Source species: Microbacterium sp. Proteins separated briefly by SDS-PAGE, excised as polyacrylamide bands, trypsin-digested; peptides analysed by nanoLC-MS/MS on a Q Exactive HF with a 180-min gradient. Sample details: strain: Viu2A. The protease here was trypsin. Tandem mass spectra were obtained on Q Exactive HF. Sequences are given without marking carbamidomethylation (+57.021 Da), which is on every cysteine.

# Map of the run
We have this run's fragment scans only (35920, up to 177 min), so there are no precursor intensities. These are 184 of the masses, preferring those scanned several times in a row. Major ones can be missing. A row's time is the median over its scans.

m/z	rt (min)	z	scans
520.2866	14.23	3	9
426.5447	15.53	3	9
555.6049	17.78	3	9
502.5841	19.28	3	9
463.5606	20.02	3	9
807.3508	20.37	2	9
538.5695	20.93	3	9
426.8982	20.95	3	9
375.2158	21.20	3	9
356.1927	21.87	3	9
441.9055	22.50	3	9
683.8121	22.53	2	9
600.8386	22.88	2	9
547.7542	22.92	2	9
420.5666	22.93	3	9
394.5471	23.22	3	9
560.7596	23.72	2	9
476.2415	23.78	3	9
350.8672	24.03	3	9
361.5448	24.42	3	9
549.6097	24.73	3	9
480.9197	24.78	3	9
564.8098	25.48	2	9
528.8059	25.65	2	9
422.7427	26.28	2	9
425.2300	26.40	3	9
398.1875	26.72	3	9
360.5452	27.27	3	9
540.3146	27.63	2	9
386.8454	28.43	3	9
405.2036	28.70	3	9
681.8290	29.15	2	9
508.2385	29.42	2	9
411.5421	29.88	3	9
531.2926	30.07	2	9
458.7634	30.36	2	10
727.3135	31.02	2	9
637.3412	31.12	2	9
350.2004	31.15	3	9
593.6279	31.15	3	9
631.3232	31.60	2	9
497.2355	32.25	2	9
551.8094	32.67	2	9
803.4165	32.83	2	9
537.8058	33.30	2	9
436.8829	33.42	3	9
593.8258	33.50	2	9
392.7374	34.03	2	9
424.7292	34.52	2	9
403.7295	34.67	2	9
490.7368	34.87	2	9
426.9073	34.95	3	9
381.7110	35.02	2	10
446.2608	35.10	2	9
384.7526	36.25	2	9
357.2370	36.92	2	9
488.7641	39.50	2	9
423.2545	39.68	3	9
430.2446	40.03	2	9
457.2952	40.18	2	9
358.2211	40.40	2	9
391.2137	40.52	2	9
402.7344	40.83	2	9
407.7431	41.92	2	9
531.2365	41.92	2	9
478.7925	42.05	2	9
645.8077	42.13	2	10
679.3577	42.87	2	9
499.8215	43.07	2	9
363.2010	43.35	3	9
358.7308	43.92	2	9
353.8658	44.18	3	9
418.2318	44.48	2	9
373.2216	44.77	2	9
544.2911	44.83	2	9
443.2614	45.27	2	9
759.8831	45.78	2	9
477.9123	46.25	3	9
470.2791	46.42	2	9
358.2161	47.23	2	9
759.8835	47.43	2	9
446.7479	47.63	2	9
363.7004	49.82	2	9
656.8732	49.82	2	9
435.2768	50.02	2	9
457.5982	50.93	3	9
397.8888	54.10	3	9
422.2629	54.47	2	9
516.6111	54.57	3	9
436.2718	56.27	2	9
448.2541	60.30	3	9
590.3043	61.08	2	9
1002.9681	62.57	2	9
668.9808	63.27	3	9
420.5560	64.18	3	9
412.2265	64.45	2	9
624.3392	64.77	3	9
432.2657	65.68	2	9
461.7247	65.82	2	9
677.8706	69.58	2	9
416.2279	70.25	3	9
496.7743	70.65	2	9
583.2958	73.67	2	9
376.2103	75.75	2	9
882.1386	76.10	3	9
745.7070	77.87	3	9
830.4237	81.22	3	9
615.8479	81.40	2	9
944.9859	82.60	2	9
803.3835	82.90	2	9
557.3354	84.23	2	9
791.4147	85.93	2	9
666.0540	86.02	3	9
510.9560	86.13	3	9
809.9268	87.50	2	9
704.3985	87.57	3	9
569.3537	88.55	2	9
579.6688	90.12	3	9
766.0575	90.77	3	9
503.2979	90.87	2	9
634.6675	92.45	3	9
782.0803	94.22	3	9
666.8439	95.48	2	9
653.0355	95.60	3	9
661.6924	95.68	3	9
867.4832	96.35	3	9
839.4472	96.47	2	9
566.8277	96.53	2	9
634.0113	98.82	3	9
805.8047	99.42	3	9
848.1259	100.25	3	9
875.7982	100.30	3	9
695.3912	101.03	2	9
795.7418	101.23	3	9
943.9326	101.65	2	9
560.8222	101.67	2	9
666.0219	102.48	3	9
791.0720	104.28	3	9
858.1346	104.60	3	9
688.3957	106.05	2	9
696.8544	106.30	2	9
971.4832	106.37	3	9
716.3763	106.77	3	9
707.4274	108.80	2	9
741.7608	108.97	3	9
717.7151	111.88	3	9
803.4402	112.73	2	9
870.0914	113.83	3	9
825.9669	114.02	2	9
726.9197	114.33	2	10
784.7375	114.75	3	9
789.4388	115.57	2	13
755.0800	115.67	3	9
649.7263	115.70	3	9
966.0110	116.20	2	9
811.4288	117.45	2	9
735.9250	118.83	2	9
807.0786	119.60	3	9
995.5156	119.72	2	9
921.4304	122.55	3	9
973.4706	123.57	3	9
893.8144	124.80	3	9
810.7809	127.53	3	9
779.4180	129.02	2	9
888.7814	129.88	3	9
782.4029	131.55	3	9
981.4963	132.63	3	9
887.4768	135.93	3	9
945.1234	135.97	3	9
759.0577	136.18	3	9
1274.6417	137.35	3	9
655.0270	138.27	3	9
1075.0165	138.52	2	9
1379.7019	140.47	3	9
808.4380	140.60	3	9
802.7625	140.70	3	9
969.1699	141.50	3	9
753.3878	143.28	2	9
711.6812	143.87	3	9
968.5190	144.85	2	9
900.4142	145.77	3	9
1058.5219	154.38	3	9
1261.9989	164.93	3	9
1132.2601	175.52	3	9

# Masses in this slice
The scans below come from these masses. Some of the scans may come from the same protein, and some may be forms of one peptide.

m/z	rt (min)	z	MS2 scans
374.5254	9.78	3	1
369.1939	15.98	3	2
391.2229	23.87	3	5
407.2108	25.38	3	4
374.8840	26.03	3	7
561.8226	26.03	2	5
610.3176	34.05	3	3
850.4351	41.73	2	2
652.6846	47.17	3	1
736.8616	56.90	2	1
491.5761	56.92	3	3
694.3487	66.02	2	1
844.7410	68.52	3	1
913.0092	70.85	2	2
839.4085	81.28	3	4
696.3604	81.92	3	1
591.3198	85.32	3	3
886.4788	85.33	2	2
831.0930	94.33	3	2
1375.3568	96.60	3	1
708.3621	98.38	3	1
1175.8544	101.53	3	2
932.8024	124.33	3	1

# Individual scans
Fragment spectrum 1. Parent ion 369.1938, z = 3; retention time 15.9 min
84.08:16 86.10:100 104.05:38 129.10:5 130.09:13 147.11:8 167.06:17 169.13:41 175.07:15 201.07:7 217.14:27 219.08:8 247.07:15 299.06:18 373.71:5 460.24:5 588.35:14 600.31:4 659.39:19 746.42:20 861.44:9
Possible peptides:
1. IMDSAGRVEK	99%
From: Large ribosomal subunit protein bL31B (rpmE2, A0A4Y4B7S2, Microbacterium maritypicum)
Assigned peaks: imm(K-NH3) = 84.08; imm(L/I) = 86.10; imm(M) = 104.05; y1-H2O = 129.10; y1-NH3 = 130.09; y1 = 147.11; a2 = 217.14; int(MD-CO) = 219.08; int(MD) = 247.07; y7(2+) = 373.71; y5 = 588.35; y6 = 659.39; y7 = 746.42; y8 = 861.44

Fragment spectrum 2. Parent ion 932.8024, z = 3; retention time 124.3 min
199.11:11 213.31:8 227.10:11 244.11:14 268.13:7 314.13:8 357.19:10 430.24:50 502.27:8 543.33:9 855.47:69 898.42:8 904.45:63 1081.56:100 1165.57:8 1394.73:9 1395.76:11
Possible peptides:
1. ADPTSPSEIVLLFDETPEPSQLPASR	60%
From: 3-hydroxyisobutyryl-CoA hydrolase (MLI01_23410, A0A4Y4B730, Microbacterium maritypicum), if the peptide is right
Assigned peaks: int(PT) = 199.11; int(PE) = 227.10; int(DPT) = 314.13; y4 = 430.24; y5 = 543.33; y8 = 855.47; b9 = 898.42; y10 = 1081.56

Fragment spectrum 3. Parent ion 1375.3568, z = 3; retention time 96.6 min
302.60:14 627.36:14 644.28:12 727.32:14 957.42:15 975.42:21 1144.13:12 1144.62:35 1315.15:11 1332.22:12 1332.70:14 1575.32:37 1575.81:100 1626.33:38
Possible peptides:
1. ADIQDTTETPQNFSTSTPETDVVEAAPRPVLSVPGAAVGR	60%
From: 30S ribosomal protein S9 (rpsI, A0ACD4B938, Microbacterium maritypicum), if the peptide is right
Assigned peaks: y7 = 627.36; b6 = 644.28; b7-H2O = 727.32; b9-H2O = 957.42; b9 = 975.42; y23(2+) = 1144.13; y27(2+) = 1332.22; y31(2+) = 1575.32; y31(2+)+i = 1575.81

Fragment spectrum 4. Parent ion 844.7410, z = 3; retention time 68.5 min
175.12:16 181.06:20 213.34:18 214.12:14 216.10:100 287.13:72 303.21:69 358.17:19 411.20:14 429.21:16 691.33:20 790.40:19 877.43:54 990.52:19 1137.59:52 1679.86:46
Possible peptides:
1. SQAAAYGGM(ox)PTSGTVFISVADSDKR	99%
From: Carbamoyl phosphate synthase large chain (carB, A0AAJ5VEA5, Microbacterium maritypicum)
Assigned peaks: y1 = 175.12; int(AAA) = 214.12; b2 = 216.10; b3 = 287.13; y2 = 303.21; b4 = 358.17; b5-H2O = 411.20; b5 = 429.21; y6 = 691.33; y7 = 790.40; y8 = 877.43; y9 = 990.52; y10 = 1137.59; y16 = 1679.86

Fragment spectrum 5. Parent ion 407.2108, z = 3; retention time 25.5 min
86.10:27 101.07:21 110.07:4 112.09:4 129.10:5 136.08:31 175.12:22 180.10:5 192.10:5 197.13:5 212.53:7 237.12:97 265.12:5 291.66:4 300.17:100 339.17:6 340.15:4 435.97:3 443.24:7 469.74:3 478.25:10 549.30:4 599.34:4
Possible peptides:
1. TYQLDPGNRR	90%
From: Delta-aminolevulinic acid dehydratase (hemB, A0AAD3X2I8, Microbacterium maritypicum)
Assigned peaks: imm(L/I) = 86.10; imm(Q) = 101.07; imm(R-NH3) = 112.09; imm(Y) = 136.08; y1 = 175.12; a2 = 237.12; b2 = 265.12; y5-NH3(2+) = 291.66; y5(2+) = 300.17; y8-NH3(2+) = 469.74; y8(2+) = 478.25; y5 = 599.34

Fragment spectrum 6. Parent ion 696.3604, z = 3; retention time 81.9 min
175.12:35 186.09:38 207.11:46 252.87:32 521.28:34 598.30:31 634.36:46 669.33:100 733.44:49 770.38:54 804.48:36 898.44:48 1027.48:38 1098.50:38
Possible peptides:
1. ALHAQIVAGQAEQTAEFFR	99%
From: 3-hydroxyisobutyryl-CoA hydrolase (MLI01_23410, A0A4Y4B730, Microbacterium maritypicum)
Assigned peaks: y1 = 175.12; int(GQ) = 186.09; b5 = 521.28; y4 = 598.30; b6 = 634.36; y5 = 669.33; b7 = 733.44; y6 = 770.38; b8 = 804.48; y7 = 898.44; y8 = 1027.48

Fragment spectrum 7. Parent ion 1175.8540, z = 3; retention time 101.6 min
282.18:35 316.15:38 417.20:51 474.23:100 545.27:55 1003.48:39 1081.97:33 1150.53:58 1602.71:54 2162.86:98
Possible peptides:
1. TVDTCAGEFPALTPYHYSSYDFETEVAPSDR	90%
From: Carbamoyl phosphate synthase large chain (carB, A0AAJ5VEA5, Microbacterium maritypicum)
Assigned peaks: int(PAL) = 282.18; b3 = 316.15; b4 = 417.20; y4 = 474.23; y5 = 545.27; y9 = 1003.48; y18(2+) = 1081.97; y10 = 1150.53; y14 = 1602.71

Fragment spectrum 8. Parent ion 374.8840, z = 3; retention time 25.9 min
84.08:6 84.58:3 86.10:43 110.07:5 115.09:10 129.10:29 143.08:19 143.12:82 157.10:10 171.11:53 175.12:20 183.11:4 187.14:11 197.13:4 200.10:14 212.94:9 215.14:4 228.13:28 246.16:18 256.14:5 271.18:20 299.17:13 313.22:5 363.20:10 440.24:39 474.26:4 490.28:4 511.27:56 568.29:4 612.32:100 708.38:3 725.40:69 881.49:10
Possible peptides:
1. VAAGVLTAGHAR	99%
From: Chromosome partitioning protein ParB (parB, A0A4Y4B4S4, Microbacterium maritypicum)
Assigned peaks: imm(L/I) = 86.10; imm(H) = 110.07; int(AA-CO) = 115.09; int(GV-CO) = 129.10; int(AA) = 143.08; a2 = 143.12; int(GV) = 157.10; b2 = 171.11; y1 = 175.12; int(LT-CO) = 187.14; int(LT-H2O) = 197.13; int(AAG) = 200.10; int(LT) = 215.14; int(AGV) = 228.13; y2 = 246.16; y5(2+) = 256.14; a4 = 271.18; b4 = 299.17; y7(2+) = 363.20; y4 = 440.24; y5 = 511.27; y6 = 612.32; y7-NH3 = 708.38; y7 = 725.40; y9 = 881.49

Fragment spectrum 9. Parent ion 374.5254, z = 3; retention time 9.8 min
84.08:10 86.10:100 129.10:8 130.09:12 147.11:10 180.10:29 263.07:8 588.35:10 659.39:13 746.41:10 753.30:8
Relative to scan 1, the neutral mass is about 15.99 Da heavier. Shared peaks include scan 1's y1, y5, y6 and y7.
Possible peptides:
1. IM(ox)DSAGRVEK	90%
From: Large ribosomal subunit protein bL31B (rpmE2, A0A4Y4B7S2, Microbacterium maritypicum)
Assigned peaks: imm(K-NH3) = 84.08; imm(L/I) = 86.10; y1-H2O = 129.10; y1-NH3 = 130.09; y1 = 147.11; int(M(ox)D) = 263.07; y5 = 588.35; y6 = 659.39; y7 = 746.41

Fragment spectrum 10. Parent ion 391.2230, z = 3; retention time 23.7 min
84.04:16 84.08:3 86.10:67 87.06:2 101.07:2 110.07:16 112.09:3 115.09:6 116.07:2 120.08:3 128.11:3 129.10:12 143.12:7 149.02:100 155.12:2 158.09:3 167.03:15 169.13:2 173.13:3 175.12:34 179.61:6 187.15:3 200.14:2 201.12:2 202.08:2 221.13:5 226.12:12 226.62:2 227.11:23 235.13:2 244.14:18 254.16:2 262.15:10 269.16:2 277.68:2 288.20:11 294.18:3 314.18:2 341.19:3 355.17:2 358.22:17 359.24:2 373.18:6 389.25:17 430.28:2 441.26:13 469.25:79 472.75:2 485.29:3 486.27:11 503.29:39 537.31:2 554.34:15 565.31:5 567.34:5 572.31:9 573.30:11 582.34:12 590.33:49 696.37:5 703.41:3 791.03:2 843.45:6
Possible peptides:
1. SRPQISNTIR	99%
From: Chromosome partitioning protein ParB (parB, A0A4Y4B4S4, Microbacterium maritypicum)
Assigned peaks: imm(Q-NH3) = 84.04; imm(L/I) = 86.10; imm(N) = 87.06; imm(Q) = 101.07; imm(R-NH3) = 112.09; y1-NH3 = 158.09; int(IS-CO) = 173.13; y1 = 175.12; int(IS) = 201.12; int(SN) = 202.08; int(PQ) = 226.12; b4-NH3(2+) = 226.62; b2-NH3 = 227.11; b4(2+) = 235.13; b2 = 244.14; int(RP) = 254.16; y2 = 288.20; b3 = 341.19; y3 = 389.25; a4 = 441.26; b4 = 469.25; y4-H2O = 485.29; y4-NH3 = 486.27; y4 = 503.29; a5 = 554.34; b5-NH3 = 565.31; y5-H2O = 572.31; y5-NH3 = 573.30; b5 = 582.34; y5 = 590.33; y6 = 703.41

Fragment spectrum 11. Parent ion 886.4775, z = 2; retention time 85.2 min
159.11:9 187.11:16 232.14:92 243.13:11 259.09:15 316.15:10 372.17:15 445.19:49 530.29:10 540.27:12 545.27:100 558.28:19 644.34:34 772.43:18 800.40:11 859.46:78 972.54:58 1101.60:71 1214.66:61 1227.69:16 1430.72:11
Possible peptides:
1. SVEELLEISKVPTDGR	99%
From: Carbamoyl phosphate synthase large chain (carB, A0AAJ5VEA5, Microbacterium maritypicum)
Assigned peaks: a2 = 159.11; b2 = 187.11; y2 = 232.14; int(EL) = 243.13; int(EE) = 259.09; b3 = 316.15; int(EEL) = 372.17; b4 = 445.19; b5-H2O = 540.27; y5 = 545.27; b5 = 558.28; y6 = 644.34; y7 = 772.43; b7 = 800.40; y8 = 859.46; y9 = 972.54; y10 = 1101.60; y11 = 1214.66; b11 = 1227.69

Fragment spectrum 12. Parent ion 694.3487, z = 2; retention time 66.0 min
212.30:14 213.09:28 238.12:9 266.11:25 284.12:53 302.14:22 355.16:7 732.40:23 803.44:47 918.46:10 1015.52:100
Possible peptides:
1. ETAAPDAPAIEFR	90%
From: ABC transporter ATP-binding protein (PWF71_11695, A0AAJ5V975, Microbacterium maritypicum)
Assigned peaks: b2-H2O = 213.09; b3-H2O = 284.12; b3 = 302.14; b4-H2O = 355.16; y6 = 732.40; y7 = 803.44; y8 = 918.46; y9 = 1015.52

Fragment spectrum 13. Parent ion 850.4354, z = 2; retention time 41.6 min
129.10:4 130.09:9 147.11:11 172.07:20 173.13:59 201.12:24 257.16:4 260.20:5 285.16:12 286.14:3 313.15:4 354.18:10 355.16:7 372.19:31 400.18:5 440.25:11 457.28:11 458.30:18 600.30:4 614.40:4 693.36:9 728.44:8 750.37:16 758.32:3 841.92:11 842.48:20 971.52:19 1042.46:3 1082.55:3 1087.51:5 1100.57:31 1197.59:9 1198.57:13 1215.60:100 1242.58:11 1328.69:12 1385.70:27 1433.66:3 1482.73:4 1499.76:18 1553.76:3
Possible peptides:
1. SLNGIDEENNRPTLK	99%
From: 30S ribosomal protein S9 (rpsI, A0ACD4B938, Microbacterium maritypicum)
Assigned peaks: y1-H2O = 129.10; y1-NH3 = 130.09; y1 = 147.11; int(NG) = 172.07; a2 = 173.13; b2 = 201.12; y2 = 260.20; int(LNG) = 285.16; int(GID) = 286.14; b4-H2O = 354.18; b4-NH3 = 355.16; b4 = 372.19; int(NGID) = 400.18; y4 = 458.30; b6 = 600.30; y5 = 614.40; y12(2+) = 693.36; y6 = 728.44; y13(2+) = 750.37; precursor-NH3(2+) = 841.92; y7 = 842.48; y8 = 971.52; y9-H2O = 1082.55; y9 = 1100.57; y10-H2O = 1197.59; y10-NH3 = 1198.57; y10 = 1215.60; b11 = 1242.58; y11 = 1328.69; y12 = 1385.70; y13-NH3 = 1482.73; y13 = 1499.76; b14 = 1553.76

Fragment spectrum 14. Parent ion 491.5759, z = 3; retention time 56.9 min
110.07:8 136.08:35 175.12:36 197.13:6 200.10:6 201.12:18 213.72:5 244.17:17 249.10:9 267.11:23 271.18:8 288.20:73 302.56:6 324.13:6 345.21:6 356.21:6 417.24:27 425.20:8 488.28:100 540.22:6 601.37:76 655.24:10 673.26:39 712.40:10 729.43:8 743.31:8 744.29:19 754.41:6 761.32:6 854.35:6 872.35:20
Possible peptides:
1. EHGFSDAQIAEIR	25%
2. EHGFSDAQLAELR	25%
3. EHGFSDAQIAELR	25%
4. EHGFSDAQLAEIR	25%
These differ only by I and L, which have the same mass.
From: Carbamoyl phosphate synthase large chain (carB, A0AAJ5VEA5, Microbacterium maritypicum)
Assigned peaks, taking the likeliest candidate: imm(H) = 110.07; y1 = 175.12; int(AQ) = 200.10; b2-H2O = 249.10; b2 = 267.11; y2-NH3 = 271.18; y2 = 288.20; b3 = 324.13; y6-H2O(2+) = 356.21; y3 = 417.24; y4 = 488.28; b5-H2O = 540.22; y5 = 601.37; b6-H2O = 655.24; b6 = 673.26; y6-NH3 = 712.40; y6 = 729.43; b7 = 744.29; b8-H2O = 854.35; b8 = 872.35

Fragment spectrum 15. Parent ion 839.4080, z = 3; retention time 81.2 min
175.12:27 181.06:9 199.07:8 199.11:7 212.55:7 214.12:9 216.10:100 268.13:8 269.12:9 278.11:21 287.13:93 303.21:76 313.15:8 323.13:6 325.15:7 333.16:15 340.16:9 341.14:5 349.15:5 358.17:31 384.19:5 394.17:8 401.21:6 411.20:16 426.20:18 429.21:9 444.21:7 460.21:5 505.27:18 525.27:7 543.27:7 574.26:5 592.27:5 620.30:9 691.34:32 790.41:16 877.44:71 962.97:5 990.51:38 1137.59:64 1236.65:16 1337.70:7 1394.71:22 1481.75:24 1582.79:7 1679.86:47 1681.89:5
Relative to scan 4, the neutral mass is about 16.00 Da lighter. Shared peaks include scan 4's y1, y2, y6, y7, y8, y9, y10 and y16.
Possible peptides:
1. SQAAAYGGMPTSGTVFISVADSDKR	99%
From: Carbamoyl phosphate synthase large chain (carB, A0AAJ5VEA5, Microbacterium maritypicum)
Assigned peaks: y1 = 175.12; b2-NH3 = 199.07; int(PT) = 199.11; int(AAA) = 214.12; b2 = 216.10; b3-H2O = 269.12; int(YGG) = 278.11; b3 = 287.13; y2 = 303.21; b4-H2O = 340.16; b4-NH3 = 341.14; int(AYGG) = 349.15; b4 = 358.17; y3-NH3 = 401.21; b5-H2O = 411.20; b5 = 429.21; int(PTSGT) = 444.21; y4 = 505.27; int(PTSGTV) = 543.27; b6-H2O = 574.26; b6 = 592.27; y5 = 620.30; y6 = 691.34; y7 = 790.41; y8 = 877.44; y19(2+) = 962.97; y9 = 990.51; y10 = 1137.59; y11 = 1236.65; y12 = 1337.70; y13 = 1394.71; y14 = 1481.75; y15 = 1582.79; y16 = 1679.86

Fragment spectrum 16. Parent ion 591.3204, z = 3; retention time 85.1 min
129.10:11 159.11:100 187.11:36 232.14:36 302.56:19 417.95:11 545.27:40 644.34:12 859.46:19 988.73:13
Same neutral mass as scan 11, at another charge and at about the same time. The peaks in common include scan 11's b2, y2, y5, y6 and y8.
Possible peptides:
1. SVEELLEISKVPTDGR	90%
From: Carbamoyl phosphate synthase large chain (carB, A0AAJ5VEA5, Microbacterium maritypicum)
Assigned peaks: a2 = 159.11; b2 = 187.11; y2 = 232.14; y5 = 545.27; y6 = 644.34; y8 = 859.46

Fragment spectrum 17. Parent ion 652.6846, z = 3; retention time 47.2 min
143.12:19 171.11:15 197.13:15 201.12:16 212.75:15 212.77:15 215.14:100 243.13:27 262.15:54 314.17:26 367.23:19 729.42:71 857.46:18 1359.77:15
Possible peptides:
1. ELAVAESLDNGKPIKESR	60%
From: Aldehyde dehydrogenase family protein (NMQ05_07535, A0ACD4BA85, Microbacterium maritypicum), if the peptide is right
Assigned peaks: int(AV-CO) = 143.12; int(AV) = 171.11; int(SL) = 201.12; a2 = 215.14; b2 = 243.13; y2 = 262.15; b3 = 314.17; y6 = 729.42; y16(2+) = 857.46

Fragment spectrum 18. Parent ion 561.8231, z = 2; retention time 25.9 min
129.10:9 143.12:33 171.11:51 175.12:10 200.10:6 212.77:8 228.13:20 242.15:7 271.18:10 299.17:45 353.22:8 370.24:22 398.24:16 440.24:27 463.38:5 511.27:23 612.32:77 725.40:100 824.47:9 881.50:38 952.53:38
The same neutral mass as scan 8, at another charge and at about the same time. Shared peaks include that scan's b2, b4, y1, y4, y5, y6, y7 and y9.
Possible peptides:
1. VAAGVLTAGHAR	99%
From: Chromosome partitioning protein ParB (parB, A0A4Y4B4S4, Microbacterium maritypicum)
Assigned peaks: a2 = 143.12; b2 = 171.11; y1 = 175.12; int(AAG) = 200.10; int(AGV) = 228.13; b3 = 242.15; a4 = 271.18; b4 = 299.17; a5 = 370.24; b5 = 398.24; y4 = 440.24; y5 = 511.27; y6 = 612.32; y7 = 725.40; y8 = 824.47; y9 = 881.50; y10 = 952.53

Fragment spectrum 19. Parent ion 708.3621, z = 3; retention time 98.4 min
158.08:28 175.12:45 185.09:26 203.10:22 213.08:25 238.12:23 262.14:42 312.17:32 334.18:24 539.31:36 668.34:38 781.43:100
Possible peptides:
1. ETADEDLLRDALLENLHR	90%
From: Chromosome partitioning protein ParB (parB, A0A4Y4B4S4, Microbacterium maritypicum)
Assigned peaks: y1 = 175.12; a2 = 203.10; b2-H2O = 213.08; y2 = 312.17; y4 = 539.31; y5 = 668.34; y6 = 781.43

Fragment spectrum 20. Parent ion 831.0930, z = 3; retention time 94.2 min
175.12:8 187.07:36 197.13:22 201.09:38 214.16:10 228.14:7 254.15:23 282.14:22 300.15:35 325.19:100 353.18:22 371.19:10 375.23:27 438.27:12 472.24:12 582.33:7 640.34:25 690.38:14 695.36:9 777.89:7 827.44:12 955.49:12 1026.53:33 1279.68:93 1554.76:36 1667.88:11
Possible peptides:
1. EGIAEPVQIGSMPGVAQHSLDSLR	99%
From: Delta-aminolevulinic acid dehydratase (hemB, A0AAD3X2I8, Microbacterium maritypicum)
Assigned peaks: y1 = 175.12; b2 = 187.07; int(PV) = 197.13; int(AE) = 201.09; int(VQ) = 228.14; int(PGV) = 254.15; b3-H2O = 282.14; b3 = 300.15; int(PVQ) = 325.19; b4-H2O = 353.18; b4 = 371.19; y3 = 375.23; int(PVQI) = 438.27; y12(2+) = 640.34; y6 = 690.38; y15(2+) = 777.89; y7 = 827.44; y8 = 955.49; y9 = 1026.53; y12 = 1279.68; y15 = 1554.76

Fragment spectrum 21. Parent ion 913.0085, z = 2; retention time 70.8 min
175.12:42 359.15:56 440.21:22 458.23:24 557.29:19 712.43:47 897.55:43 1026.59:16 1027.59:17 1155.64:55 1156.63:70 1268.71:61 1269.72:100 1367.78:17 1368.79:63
Possible peptides:
1. TAGEVVIEEGKPLLVDR	99%
From: Carbamoyl phosphate synthase large chain (carB, A0AAJ5VEA5, Microbacterium maritypicum)
Assigned peaks: y1 = 175.12; b4 = 359.15; b5-H2O = 440.21; b5 = 458.23; b6 = 557.29; y6 = 712.43; y8 = 897.55; y9 = 1026.59; y9+i = 1027.59; y10 = 1155.64; y10+i = 1156.63; y11 = 1268.71; y12 = 1367.78

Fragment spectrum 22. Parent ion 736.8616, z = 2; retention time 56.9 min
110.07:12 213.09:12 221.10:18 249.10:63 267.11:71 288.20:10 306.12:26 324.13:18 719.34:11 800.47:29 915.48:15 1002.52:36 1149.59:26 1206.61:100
Possible peptides:
1. EHGFSDAQIAEIR	25%
2. EHGFSDAQLAELR	25%
3. EHGFSDAQIAELR	25%
4. EHGFSDAQLAEIR	25%
These differ only by I and L, which have the same mass.
From: Carbamoyl phosphate synthase large chain (carB, A0AAJ5VEA5, Microbacterium maritypicum)
Assigned peaks, taking the likeliest candidate: imm(H) = 110.07; b2-H2O = 249.10; b2 = 267.11; y2 = 288.20; b3-H2O = 306.12; b3 = 324.13; y7 = 800.47; y8 = 915.48; y9 = 1002.52; y10 = 1149.59; y11 = 1206.61

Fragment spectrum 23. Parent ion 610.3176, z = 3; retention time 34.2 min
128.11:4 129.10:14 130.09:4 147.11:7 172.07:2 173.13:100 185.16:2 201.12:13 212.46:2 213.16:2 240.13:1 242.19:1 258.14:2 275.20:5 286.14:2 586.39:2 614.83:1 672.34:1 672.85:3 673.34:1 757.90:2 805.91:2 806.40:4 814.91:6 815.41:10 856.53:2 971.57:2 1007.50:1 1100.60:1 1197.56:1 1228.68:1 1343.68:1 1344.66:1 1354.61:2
Against scan 13, this peptide measures about 129.07 Da heavier. The peaks in common include that scan's b2 and y1. Moved by the same mass, divided by the ion's charge: scan 13's y7 to 971.57 (y8 here), y8 to 1100.60 (y9 here), y10 to 1344.66 (y11 here), y12(2+) to 757.90 (y13(2+) here), y13(2+) to 814.91 (y14(2+) here).
Possible peptides:
1. SLNGIDEEN(deam)NRPTLKK	70%
2. SLN(deam)GIDEENNRPTLKK	20%
3. SLNGIDEENN(deam)RPTLKK	5%
Positional isomers that this scan does not fully resolve.
From: 30S ribosomal protein S9 (rpsI, A0ACD4B938, Microbacterium maritypicum)
Assigned peaks, taking the likeliest candidate: y1-H2O = 129.10; y1-NH3 = 130.09; y1 = 147.11; int(NG) = 172.07; a2 = 173.13; b2 = 201.12; int(LK) = 242.19; y2 = 275.20; int(GID) = 286.14; y5 = 586.39; y11(2+) = 672.85; y13(2+) = 757.90; y14-H2O(2+) = 805.91; y14-NH3(2+) = 806.40; y14(2+) = 814.91; y14(2+)+i = 815.41; y7 = 856.53; y8 = 971.57; y9 = 1100.60; y11 = 1344.66

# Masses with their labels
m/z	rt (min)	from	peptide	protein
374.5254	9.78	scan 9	IM(ox)DSAGRVEK	rpmE2
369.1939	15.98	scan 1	IMDSAGRVEK	rpmE2
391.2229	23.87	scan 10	SRPQISNTIR	parB
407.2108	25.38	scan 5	TYQLDPGNRR	hemB
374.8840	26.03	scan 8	VAAGVLTAGHAR	parB
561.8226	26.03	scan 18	VAAGVLTAGHAR	parB
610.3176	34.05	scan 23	SLNGIDEEN(deam)NRPTLKK (site uncertain)	rpsI
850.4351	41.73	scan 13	SLNGIDEENNRPTLK	rpsI
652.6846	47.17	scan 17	ELAVAESLDNGKPIKESR (uncertain)	Aldehyde dehydrogenase family protein (A0ACD4BA85), if the peptide is right
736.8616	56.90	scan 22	EHGFSDAQIAEIR (I or L uncertain)	carB
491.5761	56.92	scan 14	EHGFSDAQIAEIR (I or L uncertain)	carB
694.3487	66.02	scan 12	ETAAPDAPAIEFR	ABC transporter ATP-binding protein (A0AAJ5V975)
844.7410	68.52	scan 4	SQAAAYGGM(ox)PTSGTVFISVADSDKR	carB
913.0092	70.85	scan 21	TAGEVVIEEGKPLLVDR	carB
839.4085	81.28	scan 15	SQAAAYGGMPTSGTVFISVADSDKR	carB
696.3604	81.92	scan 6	ALHAQIVAGQAEQTAEFFR	3-hydroxyisobutyryl-CoA hydrolase (A0A4Y4B730)
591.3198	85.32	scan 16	SVEELLEISKVPTDGR	carB
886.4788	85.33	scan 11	SVEELLEISKVPTDGR	carB
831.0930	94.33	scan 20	EGIAEPVQIGSMPGVAQHSLDSLR	hemB
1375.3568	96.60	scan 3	ADIQDTTETPQNFSTSTPETDVVEAAPRPVLSVPGAAVGR (uncertain)	rpsI, if the peptide is right
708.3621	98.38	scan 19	ETADEDLLRDALLENLHR	parB
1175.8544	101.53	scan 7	TVDTCAGEFPALTPYHYSSYDFETEVAPSDR	carB
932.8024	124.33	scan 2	ADPTSPSEIVLLFDETPEPSQLPASR (uncertain)	3-hydroxyisobutyryl-CoA hydrolase (A0A4Y4B730), if the peptide is right

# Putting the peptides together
- Scans 4, 7, 11, 14, 15, 16, 21 and 22: 5 peptides of Carbamoyl phosphate synthase large chain (carB, A0AAJ5VEA5, Microbacterium maritypicum). These scans cover residues 416-431, 488-500, 522-552, 738-754 and 945-969 of its 1095 residues.
- Scans 5 and 20: 2 peptides of Delta-aminolevulinic acid dehydratase (hemB, A0AAD3X2I8, Microbacterium maritypicum). These scans cover residues 39-62 and 220-229 of its 325 residues.
- Scans 8, 10, 18 and 19: 3 peptides of Chromosome partitioning protein ParB (parB, A0A4Y4B4S4, Microbacterium maritypicum). These scans cover residues 136-153, 186-195 and 207-218 of its 323 residues.
- Scans 13 and 23: 2 peptides of 30S ribosomal protein S9 (rpsI, A0ACD4B938, Microbacterium maritypicum). These scans cover residues 116-131 of its 161 residues. Scan 3 may belong here too.